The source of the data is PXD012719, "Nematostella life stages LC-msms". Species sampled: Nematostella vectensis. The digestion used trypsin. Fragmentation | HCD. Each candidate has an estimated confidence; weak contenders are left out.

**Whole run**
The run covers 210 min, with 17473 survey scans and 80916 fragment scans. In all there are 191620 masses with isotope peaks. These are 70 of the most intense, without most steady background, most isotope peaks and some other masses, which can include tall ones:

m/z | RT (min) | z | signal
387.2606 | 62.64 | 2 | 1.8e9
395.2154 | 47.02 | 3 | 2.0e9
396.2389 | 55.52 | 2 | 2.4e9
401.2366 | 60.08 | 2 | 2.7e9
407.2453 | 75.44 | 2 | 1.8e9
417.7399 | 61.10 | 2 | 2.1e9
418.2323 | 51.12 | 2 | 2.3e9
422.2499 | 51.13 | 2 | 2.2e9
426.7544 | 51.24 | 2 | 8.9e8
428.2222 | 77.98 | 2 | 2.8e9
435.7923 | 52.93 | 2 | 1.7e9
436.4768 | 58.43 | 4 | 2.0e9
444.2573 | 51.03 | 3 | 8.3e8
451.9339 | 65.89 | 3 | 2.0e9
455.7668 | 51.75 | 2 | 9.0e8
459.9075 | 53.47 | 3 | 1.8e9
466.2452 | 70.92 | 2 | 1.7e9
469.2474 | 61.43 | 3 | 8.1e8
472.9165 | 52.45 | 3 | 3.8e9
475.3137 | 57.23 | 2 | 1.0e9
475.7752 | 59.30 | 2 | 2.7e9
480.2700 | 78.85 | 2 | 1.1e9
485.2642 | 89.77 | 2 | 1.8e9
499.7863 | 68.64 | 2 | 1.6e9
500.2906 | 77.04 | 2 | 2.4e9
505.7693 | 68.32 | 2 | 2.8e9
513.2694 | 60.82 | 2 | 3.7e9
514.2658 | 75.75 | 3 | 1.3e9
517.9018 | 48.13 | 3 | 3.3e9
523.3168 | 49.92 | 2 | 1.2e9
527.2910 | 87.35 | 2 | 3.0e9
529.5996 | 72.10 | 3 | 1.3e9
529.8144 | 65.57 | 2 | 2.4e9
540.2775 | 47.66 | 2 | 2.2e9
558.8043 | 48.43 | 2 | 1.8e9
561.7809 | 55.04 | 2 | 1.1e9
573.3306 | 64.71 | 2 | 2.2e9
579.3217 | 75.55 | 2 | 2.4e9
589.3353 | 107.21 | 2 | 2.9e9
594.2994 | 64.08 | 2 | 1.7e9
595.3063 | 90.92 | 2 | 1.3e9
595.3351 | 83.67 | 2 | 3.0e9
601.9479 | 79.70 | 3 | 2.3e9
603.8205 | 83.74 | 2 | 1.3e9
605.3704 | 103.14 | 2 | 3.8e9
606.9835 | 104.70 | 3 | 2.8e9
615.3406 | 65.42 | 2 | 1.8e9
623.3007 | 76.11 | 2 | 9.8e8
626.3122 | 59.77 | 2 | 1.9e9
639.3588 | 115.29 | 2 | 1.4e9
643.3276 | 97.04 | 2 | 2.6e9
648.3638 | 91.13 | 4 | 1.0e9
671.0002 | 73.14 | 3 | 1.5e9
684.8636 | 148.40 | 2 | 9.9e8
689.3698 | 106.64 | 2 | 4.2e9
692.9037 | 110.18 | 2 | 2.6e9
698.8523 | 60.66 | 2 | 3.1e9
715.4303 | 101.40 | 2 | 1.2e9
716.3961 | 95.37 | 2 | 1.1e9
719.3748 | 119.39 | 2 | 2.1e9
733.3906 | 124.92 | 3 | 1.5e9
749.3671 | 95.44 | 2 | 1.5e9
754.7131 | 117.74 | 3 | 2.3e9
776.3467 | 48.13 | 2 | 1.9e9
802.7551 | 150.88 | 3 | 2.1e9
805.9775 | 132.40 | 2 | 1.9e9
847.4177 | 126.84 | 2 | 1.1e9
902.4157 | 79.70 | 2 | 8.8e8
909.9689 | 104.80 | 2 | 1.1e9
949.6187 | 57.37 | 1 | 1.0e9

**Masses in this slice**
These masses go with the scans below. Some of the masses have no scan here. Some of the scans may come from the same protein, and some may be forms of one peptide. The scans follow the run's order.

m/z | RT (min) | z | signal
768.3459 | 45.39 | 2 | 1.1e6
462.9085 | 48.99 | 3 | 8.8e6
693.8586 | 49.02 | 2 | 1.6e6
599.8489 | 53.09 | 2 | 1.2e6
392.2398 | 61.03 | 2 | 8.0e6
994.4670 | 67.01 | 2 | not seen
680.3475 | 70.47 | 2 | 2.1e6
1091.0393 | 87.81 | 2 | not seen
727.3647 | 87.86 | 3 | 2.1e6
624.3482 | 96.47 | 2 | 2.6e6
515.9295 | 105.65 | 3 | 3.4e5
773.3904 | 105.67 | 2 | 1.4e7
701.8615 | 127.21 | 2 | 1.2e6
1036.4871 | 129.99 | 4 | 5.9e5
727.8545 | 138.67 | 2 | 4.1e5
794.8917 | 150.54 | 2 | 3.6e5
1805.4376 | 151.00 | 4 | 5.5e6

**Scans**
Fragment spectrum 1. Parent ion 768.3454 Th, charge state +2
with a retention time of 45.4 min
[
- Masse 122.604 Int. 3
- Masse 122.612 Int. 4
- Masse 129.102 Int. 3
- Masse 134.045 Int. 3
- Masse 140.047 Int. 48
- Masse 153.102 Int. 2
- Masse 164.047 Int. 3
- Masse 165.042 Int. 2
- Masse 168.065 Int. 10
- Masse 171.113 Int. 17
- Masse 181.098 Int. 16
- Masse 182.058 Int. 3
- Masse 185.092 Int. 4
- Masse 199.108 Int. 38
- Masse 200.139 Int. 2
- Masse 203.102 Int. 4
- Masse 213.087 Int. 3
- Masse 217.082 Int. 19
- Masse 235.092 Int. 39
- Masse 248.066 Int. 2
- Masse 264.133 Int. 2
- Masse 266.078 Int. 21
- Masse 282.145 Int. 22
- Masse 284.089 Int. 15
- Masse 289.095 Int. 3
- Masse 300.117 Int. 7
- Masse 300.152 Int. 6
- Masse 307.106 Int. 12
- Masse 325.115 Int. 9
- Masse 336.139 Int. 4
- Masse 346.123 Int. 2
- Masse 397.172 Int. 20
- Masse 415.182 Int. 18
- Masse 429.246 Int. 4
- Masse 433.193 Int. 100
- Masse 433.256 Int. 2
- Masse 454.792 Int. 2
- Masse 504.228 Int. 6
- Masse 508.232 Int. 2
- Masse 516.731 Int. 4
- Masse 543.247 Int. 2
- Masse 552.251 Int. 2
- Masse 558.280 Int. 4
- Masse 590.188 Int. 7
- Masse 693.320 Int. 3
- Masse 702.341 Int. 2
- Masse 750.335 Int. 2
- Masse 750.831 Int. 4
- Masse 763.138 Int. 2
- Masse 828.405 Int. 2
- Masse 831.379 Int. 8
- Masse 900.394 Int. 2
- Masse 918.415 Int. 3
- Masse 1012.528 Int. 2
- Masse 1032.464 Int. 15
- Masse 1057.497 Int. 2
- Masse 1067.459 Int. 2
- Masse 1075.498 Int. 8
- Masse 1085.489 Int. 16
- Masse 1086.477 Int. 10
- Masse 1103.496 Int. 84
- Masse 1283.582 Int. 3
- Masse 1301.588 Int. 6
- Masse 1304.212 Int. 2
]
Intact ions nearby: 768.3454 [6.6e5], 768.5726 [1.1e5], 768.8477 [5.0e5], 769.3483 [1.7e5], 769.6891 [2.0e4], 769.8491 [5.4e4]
Proposed peptide: KATGAEGSESGGAPTTD
Posterior probability: 99%
Protein: T-complex protein 1 subunit gamma (NEMVEDRAFT_v1g237354, A7SLL4)
What each peak is: 134.045 y1, 171.113 internal PT-CO, 181.098 internal PT-H2O, 185.092 internal TT-H2O, 199.108 internal PT, 200.139 b2, 203.102 internal TT, 217.082 y2-H2O, 235.092 y2, 336.139 y3, 415.182 y4-H2O, 429.246 b5, 433.193 y4, 504.228 y5, 516.731 b12(2+), 543.247 y6-H2O, 552.251 b13(2+), 558.280 b6, 693.320 b16-NH3(2+), 702.341 b8, 831.379 b9, 900.394 b10-H2O, 918.415 b10, 1032.464 b12, 1075.498 a13, 1085.489 b13-H2O, 1086.477 b13-NH3, 1103.496 b13, 1283.582 b15-H2O, 1301.588 b15

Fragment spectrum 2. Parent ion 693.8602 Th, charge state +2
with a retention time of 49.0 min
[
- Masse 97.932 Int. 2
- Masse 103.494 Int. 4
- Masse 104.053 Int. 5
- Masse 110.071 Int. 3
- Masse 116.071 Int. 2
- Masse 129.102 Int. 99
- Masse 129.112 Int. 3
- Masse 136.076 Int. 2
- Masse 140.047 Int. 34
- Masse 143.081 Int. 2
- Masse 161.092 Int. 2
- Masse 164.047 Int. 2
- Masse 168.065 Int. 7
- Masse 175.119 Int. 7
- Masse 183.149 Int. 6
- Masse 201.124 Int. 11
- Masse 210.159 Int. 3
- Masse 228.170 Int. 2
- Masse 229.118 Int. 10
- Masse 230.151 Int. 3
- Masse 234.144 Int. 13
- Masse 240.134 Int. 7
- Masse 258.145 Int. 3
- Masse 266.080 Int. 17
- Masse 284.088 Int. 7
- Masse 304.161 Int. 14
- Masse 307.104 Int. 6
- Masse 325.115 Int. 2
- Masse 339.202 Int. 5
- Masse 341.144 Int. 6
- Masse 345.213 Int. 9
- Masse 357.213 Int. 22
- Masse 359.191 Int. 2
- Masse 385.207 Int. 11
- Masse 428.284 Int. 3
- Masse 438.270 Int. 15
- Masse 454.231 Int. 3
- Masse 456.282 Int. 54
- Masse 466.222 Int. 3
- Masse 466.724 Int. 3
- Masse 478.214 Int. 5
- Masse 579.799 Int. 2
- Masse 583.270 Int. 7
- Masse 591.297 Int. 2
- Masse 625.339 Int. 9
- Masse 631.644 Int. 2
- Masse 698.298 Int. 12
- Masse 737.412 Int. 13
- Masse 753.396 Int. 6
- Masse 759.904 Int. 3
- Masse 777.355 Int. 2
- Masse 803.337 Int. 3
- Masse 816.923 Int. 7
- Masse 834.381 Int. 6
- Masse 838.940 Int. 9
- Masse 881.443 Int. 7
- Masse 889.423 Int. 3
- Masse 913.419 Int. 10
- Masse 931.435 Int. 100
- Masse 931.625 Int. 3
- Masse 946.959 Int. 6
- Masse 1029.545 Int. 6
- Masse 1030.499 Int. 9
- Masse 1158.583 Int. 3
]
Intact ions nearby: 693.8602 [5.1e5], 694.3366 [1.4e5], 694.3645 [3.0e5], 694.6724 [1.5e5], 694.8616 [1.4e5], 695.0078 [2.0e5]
Proposed peptide: VEKVPGGEIEDSK
Posterior probability: 99%
Protein: T-complex protein 1 subunit gamma (NEMVEDRAFT_v1g237354, A7SLL4)
What each peak is: 129.102 y1-H2O, 201.124 a2, 228.170 internal KV, 229.118 b2, 230.151 internal EK-CO, 234.144 y2, 240.134 internal EK-H2O, 258.145 internal EK, 339.202 b3-H2O, 341.144 internal PGGE, 357.213 b3, 428.284 a4, 438.270 b4-H2O, 454.231 internal PGGEI, 456.282 b4, 466.222 y9(2+), 466.724 y9(2+)+i, 478.214 y4, 579.799 y11(2+), 583.270 internal PGGEIE, 591.297 y5, 777.355 y7, 834.381 y8, 913.419 y9-H2O, 931.435 y9, 1030.499 y10, 1158.583 y11

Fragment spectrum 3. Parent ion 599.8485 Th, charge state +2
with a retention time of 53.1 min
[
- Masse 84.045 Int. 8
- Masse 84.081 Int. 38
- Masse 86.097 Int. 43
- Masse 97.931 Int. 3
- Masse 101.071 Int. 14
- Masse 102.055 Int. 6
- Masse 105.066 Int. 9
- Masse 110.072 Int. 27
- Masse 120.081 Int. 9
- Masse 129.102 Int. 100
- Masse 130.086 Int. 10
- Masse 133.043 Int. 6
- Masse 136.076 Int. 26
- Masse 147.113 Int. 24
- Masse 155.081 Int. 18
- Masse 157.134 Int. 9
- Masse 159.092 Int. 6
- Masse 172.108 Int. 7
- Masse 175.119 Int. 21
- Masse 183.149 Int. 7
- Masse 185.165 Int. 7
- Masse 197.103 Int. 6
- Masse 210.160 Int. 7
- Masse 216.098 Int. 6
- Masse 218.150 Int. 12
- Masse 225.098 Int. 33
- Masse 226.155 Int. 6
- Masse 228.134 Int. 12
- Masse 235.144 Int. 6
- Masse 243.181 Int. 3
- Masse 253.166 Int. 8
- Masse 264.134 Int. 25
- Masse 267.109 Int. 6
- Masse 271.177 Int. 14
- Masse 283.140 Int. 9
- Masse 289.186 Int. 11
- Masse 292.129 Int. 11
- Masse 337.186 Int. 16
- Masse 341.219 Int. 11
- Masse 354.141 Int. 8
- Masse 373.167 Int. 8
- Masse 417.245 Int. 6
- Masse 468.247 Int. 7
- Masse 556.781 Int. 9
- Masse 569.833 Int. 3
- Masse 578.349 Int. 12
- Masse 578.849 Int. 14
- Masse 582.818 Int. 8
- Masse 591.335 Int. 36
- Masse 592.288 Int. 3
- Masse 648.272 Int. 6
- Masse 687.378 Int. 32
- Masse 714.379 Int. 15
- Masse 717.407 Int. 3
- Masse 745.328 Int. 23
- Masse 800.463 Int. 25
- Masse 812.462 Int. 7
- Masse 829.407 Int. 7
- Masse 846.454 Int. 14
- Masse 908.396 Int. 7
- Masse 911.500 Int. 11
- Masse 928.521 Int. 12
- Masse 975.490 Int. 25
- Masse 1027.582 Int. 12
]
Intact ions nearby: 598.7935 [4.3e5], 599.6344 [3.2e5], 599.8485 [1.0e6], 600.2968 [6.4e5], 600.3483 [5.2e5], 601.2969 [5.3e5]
Proposed peptide: [+43.0058]-KVQLGNVQAAK
Posterior probability: 60%
Other possibilities: K[+43.0058]VQLGNVQAAK [30%]
Protein: T-complex protein 1 subunit gamma (NEMVEDRAFT_v1g237354, A7SLL4)
What each peak is, taking the likeliest candidate: 84.045 Q-NH3 immonium, 84.081 K-NH3 immonium, 86.097 L/I immonium, 101.071 Q immonium, 129.102 y1-H2O, 130.086 y1-NH3, 147.113 y1, 172.108 b1, 218.150 y2, 243.181 a2, 253.166 b2-H2O, 271.177 b2, 289.186 y3, 341.219 internal VQL, 417.245 y4, 591.335 p-NH3(2+), 687.378 y7, 800.463 y8, 911.500 y9-NH3, 928.521 y9, 1027.582 y10

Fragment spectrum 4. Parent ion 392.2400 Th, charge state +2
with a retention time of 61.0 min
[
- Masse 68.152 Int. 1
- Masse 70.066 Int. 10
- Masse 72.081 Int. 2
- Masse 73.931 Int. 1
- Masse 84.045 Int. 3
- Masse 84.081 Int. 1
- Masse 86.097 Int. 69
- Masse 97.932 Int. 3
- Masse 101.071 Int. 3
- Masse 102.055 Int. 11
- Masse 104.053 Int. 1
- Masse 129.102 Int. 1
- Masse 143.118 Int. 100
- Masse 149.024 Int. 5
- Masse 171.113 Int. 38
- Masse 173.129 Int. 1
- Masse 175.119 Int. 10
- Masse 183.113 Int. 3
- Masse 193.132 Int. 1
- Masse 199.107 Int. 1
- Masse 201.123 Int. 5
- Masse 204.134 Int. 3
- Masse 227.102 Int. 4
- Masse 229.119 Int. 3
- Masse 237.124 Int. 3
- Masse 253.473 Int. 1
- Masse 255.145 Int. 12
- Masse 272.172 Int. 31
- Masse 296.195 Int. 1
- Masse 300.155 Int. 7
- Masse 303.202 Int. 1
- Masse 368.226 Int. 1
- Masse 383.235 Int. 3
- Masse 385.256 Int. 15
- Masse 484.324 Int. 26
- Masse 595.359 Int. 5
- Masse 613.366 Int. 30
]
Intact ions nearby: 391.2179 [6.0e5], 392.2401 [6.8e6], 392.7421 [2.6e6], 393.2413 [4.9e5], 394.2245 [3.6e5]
Proposed peptide: GLEVIPR
Posterior probability: 99%
Protein: T-complex protein 1 subunit gamma (NEMVEDRAFT_v1g237354, A7SLL4)
What each peak is: 70.066 P immonium, 72.081 V immonium, 84.045 E-H2O immonium, 86.097 L/I immonium, 102.055 E immonium, 143.118 a2, 171.113 b2, 175.119 y1, 201.123 internal EV-CO, 229.119 internal EV, 255.145 y2-NH3, 272.172 y2, 300.155 b3, 368.226 y3-NH3, 383.235 p-H2O(2+), 385.256 y3, 484.324 y4, 595.359 y5-H2O, 613.366 y5

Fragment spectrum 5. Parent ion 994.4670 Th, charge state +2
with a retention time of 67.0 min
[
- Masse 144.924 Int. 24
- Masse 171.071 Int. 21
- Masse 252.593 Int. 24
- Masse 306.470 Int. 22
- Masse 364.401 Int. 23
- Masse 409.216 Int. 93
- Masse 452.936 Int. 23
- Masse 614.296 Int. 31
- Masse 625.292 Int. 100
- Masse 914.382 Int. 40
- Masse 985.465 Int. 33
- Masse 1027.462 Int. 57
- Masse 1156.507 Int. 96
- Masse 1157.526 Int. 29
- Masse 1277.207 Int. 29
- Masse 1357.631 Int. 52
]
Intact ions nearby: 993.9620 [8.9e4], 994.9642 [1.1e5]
Proposed peptide: KGESQTSLELSSDTDFSR as its M+1 isotope
Posterior probability: 90%
Protein: T-complex protein 1 subunit gamma (NEMVEDRAFT_v1g237354, A7SLL4)
What each peak is: 409.216 y3, 625.292 y5, 914.382 y8, 1027.462 y9, 1156.507 y10

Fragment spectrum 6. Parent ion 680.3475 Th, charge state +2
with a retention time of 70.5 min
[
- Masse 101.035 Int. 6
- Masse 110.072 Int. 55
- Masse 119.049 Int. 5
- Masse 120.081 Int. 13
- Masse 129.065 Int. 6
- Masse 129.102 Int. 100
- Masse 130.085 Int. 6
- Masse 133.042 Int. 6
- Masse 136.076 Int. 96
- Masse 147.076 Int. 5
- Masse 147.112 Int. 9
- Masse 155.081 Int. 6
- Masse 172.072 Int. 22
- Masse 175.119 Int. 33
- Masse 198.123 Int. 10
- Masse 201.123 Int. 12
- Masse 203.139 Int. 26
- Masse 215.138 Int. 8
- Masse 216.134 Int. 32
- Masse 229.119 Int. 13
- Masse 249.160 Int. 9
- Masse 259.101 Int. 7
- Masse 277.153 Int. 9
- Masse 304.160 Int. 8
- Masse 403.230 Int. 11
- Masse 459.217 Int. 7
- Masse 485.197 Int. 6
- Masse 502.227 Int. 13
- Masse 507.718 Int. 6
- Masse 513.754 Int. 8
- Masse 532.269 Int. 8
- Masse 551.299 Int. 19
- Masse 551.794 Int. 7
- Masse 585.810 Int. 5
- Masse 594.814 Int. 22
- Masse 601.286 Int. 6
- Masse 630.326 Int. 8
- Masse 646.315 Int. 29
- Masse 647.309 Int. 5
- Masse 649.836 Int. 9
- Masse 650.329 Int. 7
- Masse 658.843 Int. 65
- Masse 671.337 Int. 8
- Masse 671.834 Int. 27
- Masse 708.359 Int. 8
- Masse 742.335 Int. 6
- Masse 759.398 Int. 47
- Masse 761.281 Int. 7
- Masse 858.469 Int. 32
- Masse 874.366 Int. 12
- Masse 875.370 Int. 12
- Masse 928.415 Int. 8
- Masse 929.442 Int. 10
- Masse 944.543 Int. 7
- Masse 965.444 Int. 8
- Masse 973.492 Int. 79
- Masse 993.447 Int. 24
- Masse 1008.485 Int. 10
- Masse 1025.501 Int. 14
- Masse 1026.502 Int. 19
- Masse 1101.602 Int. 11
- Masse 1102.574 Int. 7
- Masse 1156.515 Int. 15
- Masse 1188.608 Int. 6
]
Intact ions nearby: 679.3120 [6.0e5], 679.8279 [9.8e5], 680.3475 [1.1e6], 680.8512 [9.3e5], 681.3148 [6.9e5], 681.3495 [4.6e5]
Proposed peptide: [+43.0058]-GASKDVLNEVER
Posterior probability: 85%
Other possibilities: something else [15%]
Protein: T-complex protein 1 subunit gamma (NEMVEDRAFT_v1g237354, A7SLL4)
What each peak is: 101.035 b1, 172.072 b2, 175.119 y1, 259.101 b3, 304.160 y2, 403.230 y3, 485.197 b5-NH3, 502.227 b5, 532.269 y4, 551.299 y9(2+), 585.810 y10-H2O(2+), 594.814 y10(2+), 601.286 b6, 630.326 y11(2+), 646.315 y5, 671.337 p-H2O(2+), 671.834 p-NH3(2+), 759.398 y6, 858.469 y7, 973.492 y8, 1101.602 y9, 1188.608 y10

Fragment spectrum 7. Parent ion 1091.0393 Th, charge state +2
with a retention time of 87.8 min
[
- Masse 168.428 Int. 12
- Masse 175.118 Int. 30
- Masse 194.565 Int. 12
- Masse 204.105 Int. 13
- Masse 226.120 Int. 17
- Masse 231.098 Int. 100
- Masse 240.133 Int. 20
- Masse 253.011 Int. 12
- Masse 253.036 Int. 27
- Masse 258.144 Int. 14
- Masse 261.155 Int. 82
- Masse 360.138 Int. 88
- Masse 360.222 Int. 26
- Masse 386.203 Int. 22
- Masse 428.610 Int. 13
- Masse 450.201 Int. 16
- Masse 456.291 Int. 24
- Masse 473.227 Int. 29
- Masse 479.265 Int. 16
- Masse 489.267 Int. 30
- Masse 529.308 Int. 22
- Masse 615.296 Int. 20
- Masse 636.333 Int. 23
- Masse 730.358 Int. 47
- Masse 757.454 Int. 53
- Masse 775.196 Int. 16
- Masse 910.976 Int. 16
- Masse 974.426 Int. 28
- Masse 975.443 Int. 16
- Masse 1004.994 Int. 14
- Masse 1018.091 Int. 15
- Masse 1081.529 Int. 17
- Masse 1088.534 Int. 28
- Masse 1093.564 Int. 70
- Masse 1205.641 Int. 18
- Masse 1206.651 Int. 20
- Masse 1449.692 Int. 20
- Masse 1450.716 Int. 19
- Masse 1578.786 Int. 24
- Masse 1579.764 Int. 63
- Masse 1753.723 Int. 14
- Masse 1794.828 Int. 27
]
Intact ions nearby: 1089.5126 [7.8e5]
Proposed peptide: TEELKEEDIGTGAGLFEVNK as its M+2 isotope
Posterior probability: 98%
Protein: T-complex protein 1 subunit gamma (NEMVEDRAFT_v1g237354, A7SLL4)
What each peak is: 231.098 b2, 240.133 internal KE-H2O, 258.144 internal KE, 261.155 y2, 360.138 b3, 360.222 y3, 473.227 b4, 489.267 y4, 636.333 y5, 730.358 b6, 974.426 b8, 1081.529 p-NH3(2+), 1205.641 y12, 1206.651 y12+i, 1578.786 y15

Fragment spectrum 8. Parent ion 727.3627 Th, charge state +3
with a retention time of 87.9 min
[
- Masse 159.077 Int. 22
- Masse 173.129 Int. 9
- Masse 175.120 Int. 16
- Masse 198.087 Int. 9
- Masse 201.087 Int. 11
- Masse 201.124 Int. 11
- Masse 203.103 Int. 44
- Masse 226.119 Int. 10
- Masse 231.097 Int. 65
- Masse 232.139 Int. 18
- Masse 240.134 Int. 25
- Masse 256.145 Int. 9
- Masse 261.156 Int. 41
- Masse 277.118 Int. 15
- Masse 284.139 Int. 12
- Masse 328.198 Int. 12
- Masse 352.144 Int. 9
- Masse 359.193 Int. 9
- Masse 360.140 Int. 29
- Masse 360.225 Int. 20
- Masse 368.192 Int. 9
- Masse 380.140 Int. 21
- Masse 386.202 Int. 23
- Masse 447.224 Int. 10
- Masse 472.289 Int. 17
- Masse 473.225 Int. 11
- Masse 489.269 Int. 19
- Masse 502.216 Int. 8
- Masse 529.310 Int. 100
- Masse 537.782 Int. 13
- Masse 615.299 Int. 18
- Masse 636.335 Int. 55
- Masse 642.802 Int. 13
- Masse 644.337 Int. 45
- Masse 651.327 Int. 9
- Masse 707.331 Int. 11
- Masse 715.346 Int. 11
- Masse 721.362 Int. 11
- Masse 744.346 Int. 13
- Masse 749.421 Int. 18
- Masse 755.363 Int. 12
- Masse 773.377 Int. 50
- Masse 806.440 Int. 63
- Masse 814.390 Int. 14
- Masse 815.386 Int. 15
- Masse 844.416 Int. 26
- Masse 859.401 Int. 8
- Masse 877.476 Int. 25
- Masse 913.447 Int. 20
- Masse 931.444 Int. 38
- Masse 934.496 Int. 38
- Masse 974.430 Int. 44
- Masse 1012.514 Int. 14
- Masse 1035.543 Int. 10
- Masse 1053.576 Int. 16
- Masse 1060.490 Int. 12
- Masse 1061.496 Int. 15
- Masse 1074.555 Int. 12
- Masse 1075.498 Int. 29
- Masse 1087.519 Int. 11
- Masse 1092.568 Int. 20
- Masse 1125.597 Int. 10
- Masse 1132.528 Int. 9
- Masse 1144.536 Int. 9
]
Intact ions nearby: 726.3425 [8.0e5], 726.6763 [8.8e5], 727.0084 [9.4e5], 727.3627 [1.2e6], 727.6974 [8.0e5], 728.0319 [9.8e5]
Proposed peptide: TEELKEEDIGTGAGLFEVNK as its M+1 isotope
Posterior probability: 99%
Protein: T-complex protein 1 subunit gamma (NEMVEDRAFT_v1g237354, A7SLL4)
What each peak is: 159.077 internal GT, 203.103 a2, 231.097 b2, 261.156 y2, 277.118 internal FE, 360.140 b3, 360.225 y3, 447.224 internal GLFE, 473.225 b4, 489.269 y4, 502.216 internal KEED, 537.782 y11-H2O(2+), 636.335 y5, 642.802 b12-H2O(2+), 707.331 b14-NH3(2+), 721.362 p-NH3(3+), 749.421 y6, 806.440 y7, 859.401 b7, 877.476 y8, 934.496 y9, 974.430 b8, 1035.543 y10, 1074.555 y11-H2O, 1087.519 b9, 1092.568 y11, 1144.536 b10

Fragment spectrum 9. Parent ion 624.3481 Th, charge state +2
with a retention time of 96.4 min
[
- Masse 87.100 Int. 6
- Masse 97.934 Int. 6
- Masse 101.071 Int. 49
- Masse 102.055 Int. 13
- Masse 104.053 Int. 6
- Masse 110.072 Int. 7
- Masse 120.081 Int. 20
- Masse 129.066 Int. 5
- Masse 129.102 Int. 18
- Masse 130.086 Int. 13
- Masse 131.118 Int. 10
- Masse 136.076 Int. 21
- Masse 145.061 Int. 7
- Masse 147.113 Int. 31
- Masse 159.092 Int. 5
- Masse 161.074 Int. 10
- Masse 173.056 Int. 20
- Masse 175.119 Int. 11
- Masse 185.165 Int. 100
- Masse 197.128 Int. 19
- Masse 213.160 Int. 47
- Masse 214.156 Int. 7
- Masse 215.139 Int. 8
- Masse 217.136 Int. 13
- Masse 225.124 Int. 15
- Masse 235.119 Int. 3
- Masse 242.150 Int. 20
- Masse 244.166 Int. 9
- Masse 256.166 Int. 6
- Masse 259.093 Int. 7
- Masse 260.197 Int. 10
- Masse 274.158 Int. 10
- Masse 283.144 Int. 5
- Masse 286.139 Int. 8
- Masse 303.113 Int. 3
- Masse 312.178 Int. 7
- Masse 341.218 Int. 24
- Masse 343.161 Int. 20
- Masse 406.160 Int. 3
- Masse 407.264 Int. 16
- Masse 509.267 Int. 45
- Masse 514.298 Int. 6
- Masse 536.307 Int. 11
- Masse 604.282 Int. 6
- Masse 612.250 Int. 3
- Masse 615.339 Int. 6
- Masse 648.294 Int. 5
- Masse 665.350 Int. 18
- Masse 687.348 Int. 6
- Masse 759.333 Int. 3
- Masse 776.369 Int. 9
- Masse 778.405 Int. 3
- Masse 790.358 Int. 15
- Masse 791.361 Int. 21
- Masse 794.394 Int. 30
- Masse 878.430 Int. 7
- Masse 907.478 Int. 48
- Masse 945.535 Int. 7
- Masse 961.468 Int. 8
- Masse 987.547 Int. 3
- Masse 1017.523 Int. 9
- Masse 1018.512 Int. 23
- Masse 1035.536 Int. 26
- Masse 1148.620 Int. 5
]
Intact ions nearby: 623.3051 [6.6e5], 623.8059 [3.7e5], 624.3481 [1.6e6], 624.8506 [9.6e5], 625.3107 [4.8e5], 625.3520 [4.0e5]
Proposed peptide: VLQLEEEFIK
Posterior probability: 99%
Protein: T-complex protein 1 subunit gamma (NEMVEDRAFT_v1g237354, A7SLL4)
What each peak is: 101.071 Q immonium, 102.055 E immonium, 120.081 F immonium, 129.102 y1-H2O, 130.086 y1-NH3, 147.113 y1, 185.165 a2, 213.160 b2, 214.156 internal LQ-CO, 242.150 internal LQ, 259.093 internal EE, 260.197 y2, 341.218 b3, 406.160 internal EEF, 407.264 y3, 509.267 y8-H2O(2+), 536.307 y4, 615.339 p-H2O(2+), 665.350 y5, 794.394 y6, 907.478 y7, 1017.523 y8-H2O, 1018.512 y8-NH3, 1035.536 y8, 1148.620 y9

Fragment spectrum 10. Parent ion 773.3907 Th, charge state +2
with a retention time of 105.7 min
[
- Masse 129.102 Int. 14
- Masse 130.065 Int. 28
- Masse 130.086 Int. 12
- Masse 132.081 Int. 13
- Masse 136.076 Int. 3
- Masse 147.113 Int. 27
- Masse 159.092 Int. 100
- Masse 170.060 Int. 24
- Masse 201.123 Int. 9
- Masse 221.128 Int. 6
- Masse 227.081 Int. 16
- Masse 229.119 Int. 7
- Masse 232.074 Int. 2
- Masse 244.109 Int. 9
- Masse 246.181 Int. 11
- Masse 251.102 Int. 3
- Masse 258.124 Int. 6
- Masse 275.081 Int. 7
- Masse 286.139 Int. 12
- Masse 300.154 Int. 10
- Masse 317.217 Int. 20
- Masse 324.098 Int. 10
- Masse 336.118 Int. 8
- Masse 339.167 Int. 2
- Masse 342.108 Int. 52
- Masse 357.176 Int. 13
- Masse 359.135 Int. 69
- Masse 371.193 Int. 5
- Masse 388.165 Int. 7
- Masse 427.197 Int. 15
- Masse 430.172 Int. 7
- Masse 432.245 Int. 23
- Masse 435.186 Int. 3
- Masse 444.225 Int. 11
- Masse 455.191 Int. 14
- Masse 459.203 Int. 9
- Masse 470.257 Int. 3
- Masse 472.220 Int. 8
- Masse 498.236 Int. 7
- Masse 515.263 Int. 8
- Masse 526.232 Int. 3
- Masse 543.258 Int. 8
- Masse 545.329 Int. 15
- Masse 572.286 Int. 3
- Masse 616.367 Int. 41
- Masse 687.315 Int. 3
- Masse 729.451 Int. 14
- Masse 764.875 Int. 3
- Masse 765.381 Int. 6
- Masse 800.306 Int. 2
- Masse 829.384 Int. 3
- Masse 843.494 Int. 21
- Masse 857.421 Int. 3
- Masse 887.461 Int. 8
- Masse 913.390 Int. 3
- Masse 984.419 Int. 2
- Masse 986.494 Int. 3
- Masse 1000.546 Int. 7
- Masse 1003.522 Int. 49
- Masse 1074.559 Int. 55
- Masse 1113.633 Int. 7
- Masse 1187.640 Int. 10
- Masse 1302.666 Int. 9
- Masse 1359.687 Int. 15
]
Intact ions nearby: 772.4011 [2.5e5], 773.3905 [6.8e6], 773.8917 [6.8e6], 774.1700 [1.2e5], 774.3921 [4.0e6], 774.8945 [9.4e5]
Proposed peptide: WGDLAC[+57.0215]NIALDAVK
Posterior probability: 99%
Protein: T-complex protein 1 subunit gamma (NEMVEDRAFT_v1g237354, A7SLL4)
What each peak is: 129.102 y1-H2O, 130.086 y1-NH3, 147.113 y1, 159.092 W immonium, 201.123 internal DL-CO, 229.119 internal DL, 232.074 internal AC[+57.0215], 244.109 b2, 246.181 y2, 275.081 internal C[+57.0215]N, 286.139 internal GDL, 300.154 internal DLA, 317.217 y3, 357.176 internal GDLA, 359.135 b3, 371.193 internal ALDA, 388.165 internal C[+57.0215]NI, 432.245 y4, 444.225 a4, 459.203 internal LAC[+57.0215]N, 472.220 b4, 515.263 a5, 543.258 b5, 545.329 y5, 616.367 y6, 729.451 y7, 764.875 p-NH3(2+), 800.306 b7-NH3, 843.494 y8, 913.390 b8-NH3, 984.419 b9-NH3, 986.494 y9-NH3, 1003.522 y9, 1074.559 y10, 1187.640 y11, 1302.666 y12, 1359.687 y13

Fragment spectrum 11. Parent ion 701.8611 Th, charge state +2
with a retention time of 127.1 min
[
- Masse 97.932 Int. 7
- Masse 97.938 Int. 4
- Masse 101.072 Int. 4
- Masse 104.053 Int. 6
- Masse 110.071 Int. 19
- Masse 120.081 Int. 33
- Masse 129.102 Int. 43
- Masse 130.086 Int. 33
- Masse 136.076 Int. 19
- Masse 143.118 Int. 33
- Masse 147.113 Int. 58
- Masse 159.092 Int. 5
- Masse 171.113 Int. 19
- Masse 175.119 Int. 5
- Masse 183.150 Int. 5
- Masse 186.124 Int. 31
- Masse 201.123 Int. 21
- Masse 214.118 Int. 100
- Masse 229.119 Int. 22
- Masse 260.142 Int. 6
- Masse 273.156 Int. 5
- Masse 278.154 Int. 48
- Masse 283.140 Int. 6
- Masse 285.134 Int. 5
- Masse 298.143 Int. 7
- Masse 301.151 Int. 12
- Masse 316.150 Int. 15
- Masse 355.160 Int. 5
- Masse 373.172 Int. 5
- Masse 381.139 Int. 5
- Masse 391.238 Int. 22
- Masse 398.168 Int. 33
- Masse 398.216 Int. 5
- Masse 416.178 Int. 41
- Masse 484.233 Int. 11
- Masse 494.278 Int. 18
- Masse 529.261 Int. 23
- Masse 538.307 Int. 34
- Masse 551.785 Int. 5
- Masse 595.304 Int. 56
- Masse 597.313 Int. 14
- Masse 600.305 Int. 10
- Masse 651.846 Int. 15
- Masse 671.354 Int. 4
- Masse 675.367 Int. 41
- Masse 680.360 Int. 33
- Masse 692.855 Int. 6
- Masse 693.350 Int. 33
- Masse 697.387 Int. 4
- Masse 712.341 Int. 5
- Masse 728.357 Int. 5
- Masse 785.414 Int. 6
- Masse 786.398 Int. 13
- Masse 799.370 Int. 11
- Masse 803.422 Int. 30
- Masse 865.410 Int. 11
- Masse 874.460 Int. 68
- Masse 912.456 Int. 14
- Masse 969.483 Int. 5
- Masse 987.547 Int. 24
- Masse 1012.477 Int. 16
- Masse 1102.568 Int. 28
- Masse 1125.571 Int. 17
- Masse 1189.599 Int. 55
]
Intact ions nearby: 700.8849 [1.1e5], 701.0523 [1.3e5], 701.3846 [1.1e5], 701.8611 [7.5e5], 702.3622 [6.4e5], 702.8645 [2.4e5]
Proposed peptide: [+43.0058]-GISDLAQHFLMK
Posterior probability: 90%
Protein: T-complex protein 1 subunit gamma (NEMVEDRAFT_v1g237354, A7SLL4)
What each peak is: 101.072 Q immonium, 104.053 M immonium, 110.071 H immonium, 120.081 F immonium, 129.102 y1-H2O, 130.086 y1-NH3, 147.113 y1, 186.124 a2, 201.123 internal IS, 214.118 b2, 229.119 internal DL, 260.142 y2-H2O, 273.156 a3, 278.154 y2, 283.140 b3-H2O, 285.134 internal HF, 301.151 b3, 316.150 internal ISD, 391.238 y3, 398.168 b4-H2O, 398.216 internal HFL, 416.178 b4, 484.233 internal AQHF, 494.278 y8(2+), 529.261 b5, 538.307 y4, 551.785 y9(2+), 595.304 y10(2+), 600.305 b6, 651.846 y11(2+), 675.367 y5, 692.855 p-H2O(2+), 693.350 p-NH3(2+), 728.357 b7, 786.398 y6-NH3, 803.422 y6, 865.410 b8, 874.460 y7, 987.547 y8, 1012.477 b9, 1102.568 y9, 1125.571 b10, 1189.599 y10

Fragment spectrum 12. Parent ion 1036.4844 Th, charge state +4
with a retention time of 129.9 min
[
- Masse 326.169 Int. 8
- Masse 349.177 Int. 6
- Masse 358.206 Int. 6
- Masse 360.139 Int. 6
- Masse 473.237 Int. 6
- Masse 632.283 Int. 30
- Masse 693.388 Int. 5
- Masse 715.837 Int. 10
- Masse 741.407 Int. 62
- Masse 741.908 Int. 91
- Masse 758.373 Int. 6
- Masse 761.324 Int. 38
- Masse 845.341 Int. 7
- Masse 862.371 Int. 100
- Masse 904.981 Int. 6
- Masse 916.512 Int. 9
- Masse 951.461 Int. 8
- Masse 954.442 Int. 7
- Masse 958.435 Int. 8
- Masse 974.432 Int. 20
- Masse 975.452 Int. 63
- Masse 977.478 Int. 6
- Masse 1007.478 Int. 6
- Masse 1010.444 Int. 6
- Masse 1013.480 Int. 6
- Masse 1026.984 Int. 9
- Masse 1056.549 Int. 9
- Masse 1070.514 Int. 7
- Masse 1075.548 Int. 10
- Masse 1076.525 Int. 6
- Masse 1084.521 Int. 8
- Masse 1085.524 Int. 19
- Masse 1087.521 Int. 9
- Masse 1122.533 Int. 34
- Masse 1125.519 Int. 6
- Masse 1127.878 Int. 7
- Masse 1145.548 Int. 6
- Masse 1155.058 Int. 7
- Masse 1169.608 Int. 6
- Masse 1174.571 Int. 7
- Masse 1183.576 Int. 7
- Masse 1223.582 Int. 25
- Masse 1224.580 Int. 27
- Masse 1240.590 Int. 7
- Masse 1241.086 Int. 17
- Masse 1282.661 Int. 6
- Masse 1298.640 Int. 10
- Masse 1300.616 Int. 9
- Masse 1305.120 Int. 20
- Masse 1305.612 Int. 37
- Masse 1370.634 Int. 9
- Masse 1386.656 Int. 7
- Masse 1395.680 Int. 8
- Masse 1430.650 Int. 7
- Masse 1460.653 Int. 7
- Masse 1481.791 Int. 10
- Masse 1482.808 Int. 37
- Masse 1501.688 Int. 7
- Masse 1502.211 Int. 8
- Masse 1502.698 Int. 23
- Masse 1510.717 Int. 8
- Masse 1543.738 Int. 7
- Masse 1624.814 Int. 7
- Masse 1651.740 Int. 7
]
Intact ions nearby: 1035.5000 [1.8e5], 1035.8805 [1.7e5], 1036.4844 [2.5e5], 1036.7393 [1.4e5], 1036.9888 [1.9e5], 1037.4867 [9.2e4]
Proposed peptide: TEELKEEDIGTGAGLFEVN[+0.9840]KFGDEYFTFITEC[+57.0215]NNPK
Posterior probability: 60%
Other possibilities: TEELKEEDIGTGAGLFEVNKFGDEYFTFITEC[+57.0215]NNPK as its M+1 isotope [30%]
Protein: T-complex protein 1 subunit gamma (NEMVEDRAFT_v1g237354, A7SLL4)
What each peak is, taking the likeliest candidate: 358.206 y3, 360.139 b3, 632.283 y5, 715.837 b14(2+), 761.324 y6, 845.341 y7-NH3, 862.371 y7, 951.461 b18-NH3(2+), 958.435 y8-NH3, 974.432 b8, 975.452 y8, 1087.521 b9, 1122.533 y9, 1155.058 b21(2+), 1174.571 b22-H2O(2+), 1183.576 b22(2+), 1223.582 y10, 1224.580 b32(3+), 1241.086 b23(2+), 1305.612 b24(2+), 1370.634 y11, 1430.650 b14, 1460.653 b26(2+), 1502.211 b27-H2O(2+), 1502.698 b27-NH3(2+), 1543.738 b15

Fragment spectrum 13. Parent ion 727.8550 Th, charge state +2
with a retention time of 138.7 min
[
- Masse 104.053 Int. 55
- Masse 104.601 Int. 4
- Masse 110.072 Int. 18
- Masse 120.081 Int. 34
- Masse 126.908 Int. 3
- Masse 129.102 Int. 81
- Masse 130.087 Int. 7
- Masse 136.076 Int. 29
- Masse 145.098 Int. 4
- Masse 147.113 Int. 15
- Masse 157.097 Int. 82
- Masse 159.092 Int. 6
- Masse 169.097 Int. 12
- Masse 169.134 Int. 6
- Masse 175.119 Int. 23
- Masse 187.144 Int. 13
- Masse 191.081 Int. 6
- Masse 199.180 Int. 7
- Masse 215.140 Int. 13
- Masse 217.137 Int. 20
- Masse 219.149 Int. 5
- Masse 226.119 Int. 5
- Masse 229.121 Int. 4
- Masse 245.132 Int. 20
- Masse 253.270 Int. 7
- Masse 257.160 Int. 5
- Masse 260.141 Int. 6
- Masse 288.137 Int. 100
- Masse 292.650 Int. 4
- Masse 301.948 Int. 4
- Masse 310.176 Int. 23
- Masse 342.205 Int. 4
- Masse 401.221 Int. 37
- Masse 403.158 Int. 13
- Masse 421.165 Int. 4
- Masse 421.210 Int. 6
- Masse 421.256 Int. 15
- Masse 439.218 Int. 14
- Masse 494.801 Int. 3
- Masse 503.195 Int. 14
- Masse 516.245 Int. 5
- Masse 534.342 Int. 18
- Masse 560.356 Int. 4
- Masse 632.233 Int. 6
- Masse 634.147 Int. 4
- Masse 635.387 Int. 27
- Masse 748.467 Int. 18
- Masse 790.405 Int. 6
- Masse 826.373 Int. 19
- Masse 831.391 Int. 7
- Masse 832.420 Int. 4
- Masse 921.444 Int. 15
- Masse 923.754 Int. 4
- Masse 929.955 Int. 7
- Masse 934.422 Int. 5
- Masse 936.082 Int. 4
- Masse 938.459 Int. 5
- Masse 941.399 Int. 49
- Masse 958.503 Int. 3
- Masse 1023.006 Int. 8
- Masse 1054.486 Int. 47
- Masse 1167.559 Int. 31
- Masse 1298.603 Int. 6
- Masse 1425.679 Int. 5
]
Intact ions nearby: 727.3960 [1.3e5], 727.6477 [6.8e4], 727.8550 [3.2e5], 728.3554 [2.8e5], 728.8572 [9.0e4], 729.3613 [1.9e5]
Proposed peptide: [+43.0058]-IMLLDC[+57.0215]NLEYK
Posterior probability: 90%
Protein: T-complex protein 1 subunit gamma (NEMVEDRAFT_v1g237354, A7SLL4)
What each peak is: 104.053 M immonium, 129.102 a1, 130.087 y1-NH3, 136.076 Y immonium, 147.113 y1, 157.097 b1, 217.137 internal ML-CO, 245.132 internal ML, 260.141 a2, 288.137 b2, 310.176 y2, 401.221 b3, 421.210 y3-H2O, 439.218 y3, 503.195 internal LDC[+57.0215]N, 826.373 y6, 941.399 y7, 1054.486 y8, 1167.559 y9, 1298.603 y10

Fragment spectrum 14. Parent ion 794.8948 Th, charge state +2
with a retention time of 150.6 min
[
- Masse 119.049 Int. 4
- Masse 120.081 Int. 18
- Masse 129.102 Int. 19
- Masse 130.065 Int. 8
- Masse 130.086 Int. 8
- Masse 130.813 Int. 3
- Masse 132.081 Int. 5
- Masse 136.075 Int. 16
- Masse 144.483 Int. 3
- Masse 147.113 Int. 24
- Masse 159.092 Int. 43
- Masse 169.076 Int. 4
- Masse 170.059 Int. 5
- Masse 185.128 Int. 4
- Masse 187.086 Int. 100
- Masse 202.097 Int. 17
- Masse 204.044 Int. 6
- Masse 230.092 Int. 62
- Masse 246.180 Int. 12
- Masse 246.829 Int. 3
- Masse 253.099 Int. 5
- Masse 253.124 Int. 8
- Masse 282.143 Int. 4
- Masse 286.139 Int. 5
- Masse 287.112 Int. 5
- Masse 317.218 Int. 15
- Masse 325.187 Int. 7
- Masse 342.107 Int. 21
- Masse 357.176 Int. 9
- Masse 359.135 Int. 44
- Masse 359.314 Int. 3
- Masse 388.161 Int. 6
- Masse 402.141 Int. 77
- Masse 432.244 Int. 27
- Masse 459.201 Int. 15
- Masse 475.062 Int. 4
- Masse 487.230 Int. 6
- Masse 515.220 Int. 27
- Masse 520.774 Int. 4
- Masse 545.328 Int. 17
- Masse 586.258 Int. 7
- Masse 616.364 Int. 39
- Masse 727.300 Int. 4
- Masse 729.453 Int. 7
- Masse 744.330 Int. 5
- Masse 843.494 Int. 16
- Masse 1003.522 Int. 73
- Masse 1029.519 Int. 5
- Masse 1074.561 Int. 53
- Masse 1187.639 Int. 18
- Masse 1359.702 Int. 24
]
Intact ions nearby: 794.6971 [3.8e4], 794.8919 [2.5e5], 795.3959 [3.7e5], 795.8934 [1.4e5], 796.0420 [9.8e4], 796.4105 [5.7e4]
Against scan 10, the neutral mass is about 43.01 Da heavier. Shared peaks include that scan's y5, y6, y7, y8, y9, y10, y11 and y13. Moved by the same mass: that scan's b2 to 287.112, b3 to 402.141, b4 to 515.220, b5 to 586.258.
Proposed peptide: [+43.0058]-WGDLAC[+57.0215]NIALDAVK
Posterior probability: 90%
Protein: T-complex protein 1 subunit gamma (NEMVEDRAFT_v1g237354, A7SLL4)
What each peak is: 129.102 y1-H2O, 130.086 y1-NH3, 147.113 y1, 159.092 W immonium, 185.128 internal LA, 202.097 a1, 230.092 b1, 246.180 y2, 286.139 internal GDL, 287.112 b2, 317.218 y3, 357.176 internal GDLA, 388.161 internal C[+57.0215]NI, 402.141 b3, 432.244 y4, 459.201 internal LAC[+57.0215]N, 487.230 a4, 515.220 b4, 545.328 y5, 586.258 b5, 616.364 y6, 729.453 y7, 843.494 y8, 1003.522 y9, 1074.561 y10, 1187.639 y11, 1359.702 y13

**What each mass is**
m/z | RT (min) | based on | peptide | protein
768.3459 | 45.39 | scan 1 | KATGAEGSESGGAPTTD | T-complex protein 1 subunit gamma (A7SLL4)
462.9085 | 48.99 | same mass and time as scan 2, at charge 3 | VEKVPGGEIEDSK | T-complex protein 1 subunit gamma (A7SLL4)
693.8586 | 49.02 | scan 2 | VEKVPGGEIEDSK | T-complex protein 1 subunit gamma (A7SLL4)
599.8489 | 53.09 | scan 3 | [+43.0058]-KVQLGNVQAAK (site uncertain) | T-complex protein 1 subunit gamma (A7SLL4)
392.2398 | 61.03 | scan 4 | GLEVIPR | T-complex protein 1 subunit gamma (A7SLL4)
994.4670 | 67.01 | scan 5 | KGESQTSLELSSDTDFSR as its M+1 isotope | T-complex protein 1 subunit gamma (A7SLL4)
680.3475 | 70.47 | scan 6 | [+43.0058]-GASKDVLNEVER | T-complex protein 1 subunit gamma (A7SLL4)
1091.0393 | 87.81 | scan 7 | TEELKEEDIGTGAGLFEVNK as its M+2 isotope | T-complex protein 1 subunit gamma (A7SLL4)
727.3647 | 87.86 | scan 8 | TEELKEEDIGTGAGLFEVNK as its M+1 isotope | T-complex protein 1 subunit gamma (A7SLL4)
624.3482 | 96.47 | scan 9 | VLQLEEEFIK | T-complex protein 1 subunit gamma (A7SLL4)
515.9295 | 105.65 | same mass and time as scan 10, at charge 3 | WGDLAC[+57.0215]NIALDAVK | T-complex protein 1 subunit gamma (A7SLL4)
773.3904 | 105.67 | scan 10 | WGDLAC[+57.0215]NIALDAVK | T-complex protein 1 subunit gamma (A7SLL4)
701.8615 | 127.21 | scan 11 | [+43.0058]-GISDLAQHFLMK | T-complex protein 1 subunit gamma (A7SLL4)
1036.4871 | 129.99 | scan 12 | TEELKEEDIGTGAGLFEVN[+0.9840]KFGDEYFTFITEC[+57.0215]NNPK (uncertain) | T-complex protein 1 subunit gamma (A7SLL4)
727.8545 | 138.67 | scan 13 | [+43.0058]-IMLLDC[+57.0215]NLEYK | T-complex protein 1 subunit gamma (A7SLL4)
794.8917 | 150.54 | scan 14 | [+43.0058]-WGDLAC[+57.0215]NIALDAVK | T-complex protein 1 subunit gamma (A7SLL4)
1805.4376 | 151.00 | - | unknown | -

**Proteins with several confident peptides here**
- Scans 1, 2, 3, 4, 5, 6, 7, 8, 9, 10, 11, 12, 13 and 14: 12 peptides of T-complex protein 1 subunit gamma (NEMVEDRAFT_v1g237354, A7SLL4). These scans cover residues 17-27, 165-178, 198-210, 235-273, 292-303, 332-367, 375-386, 440-446 and 525-541 of its 541 residues.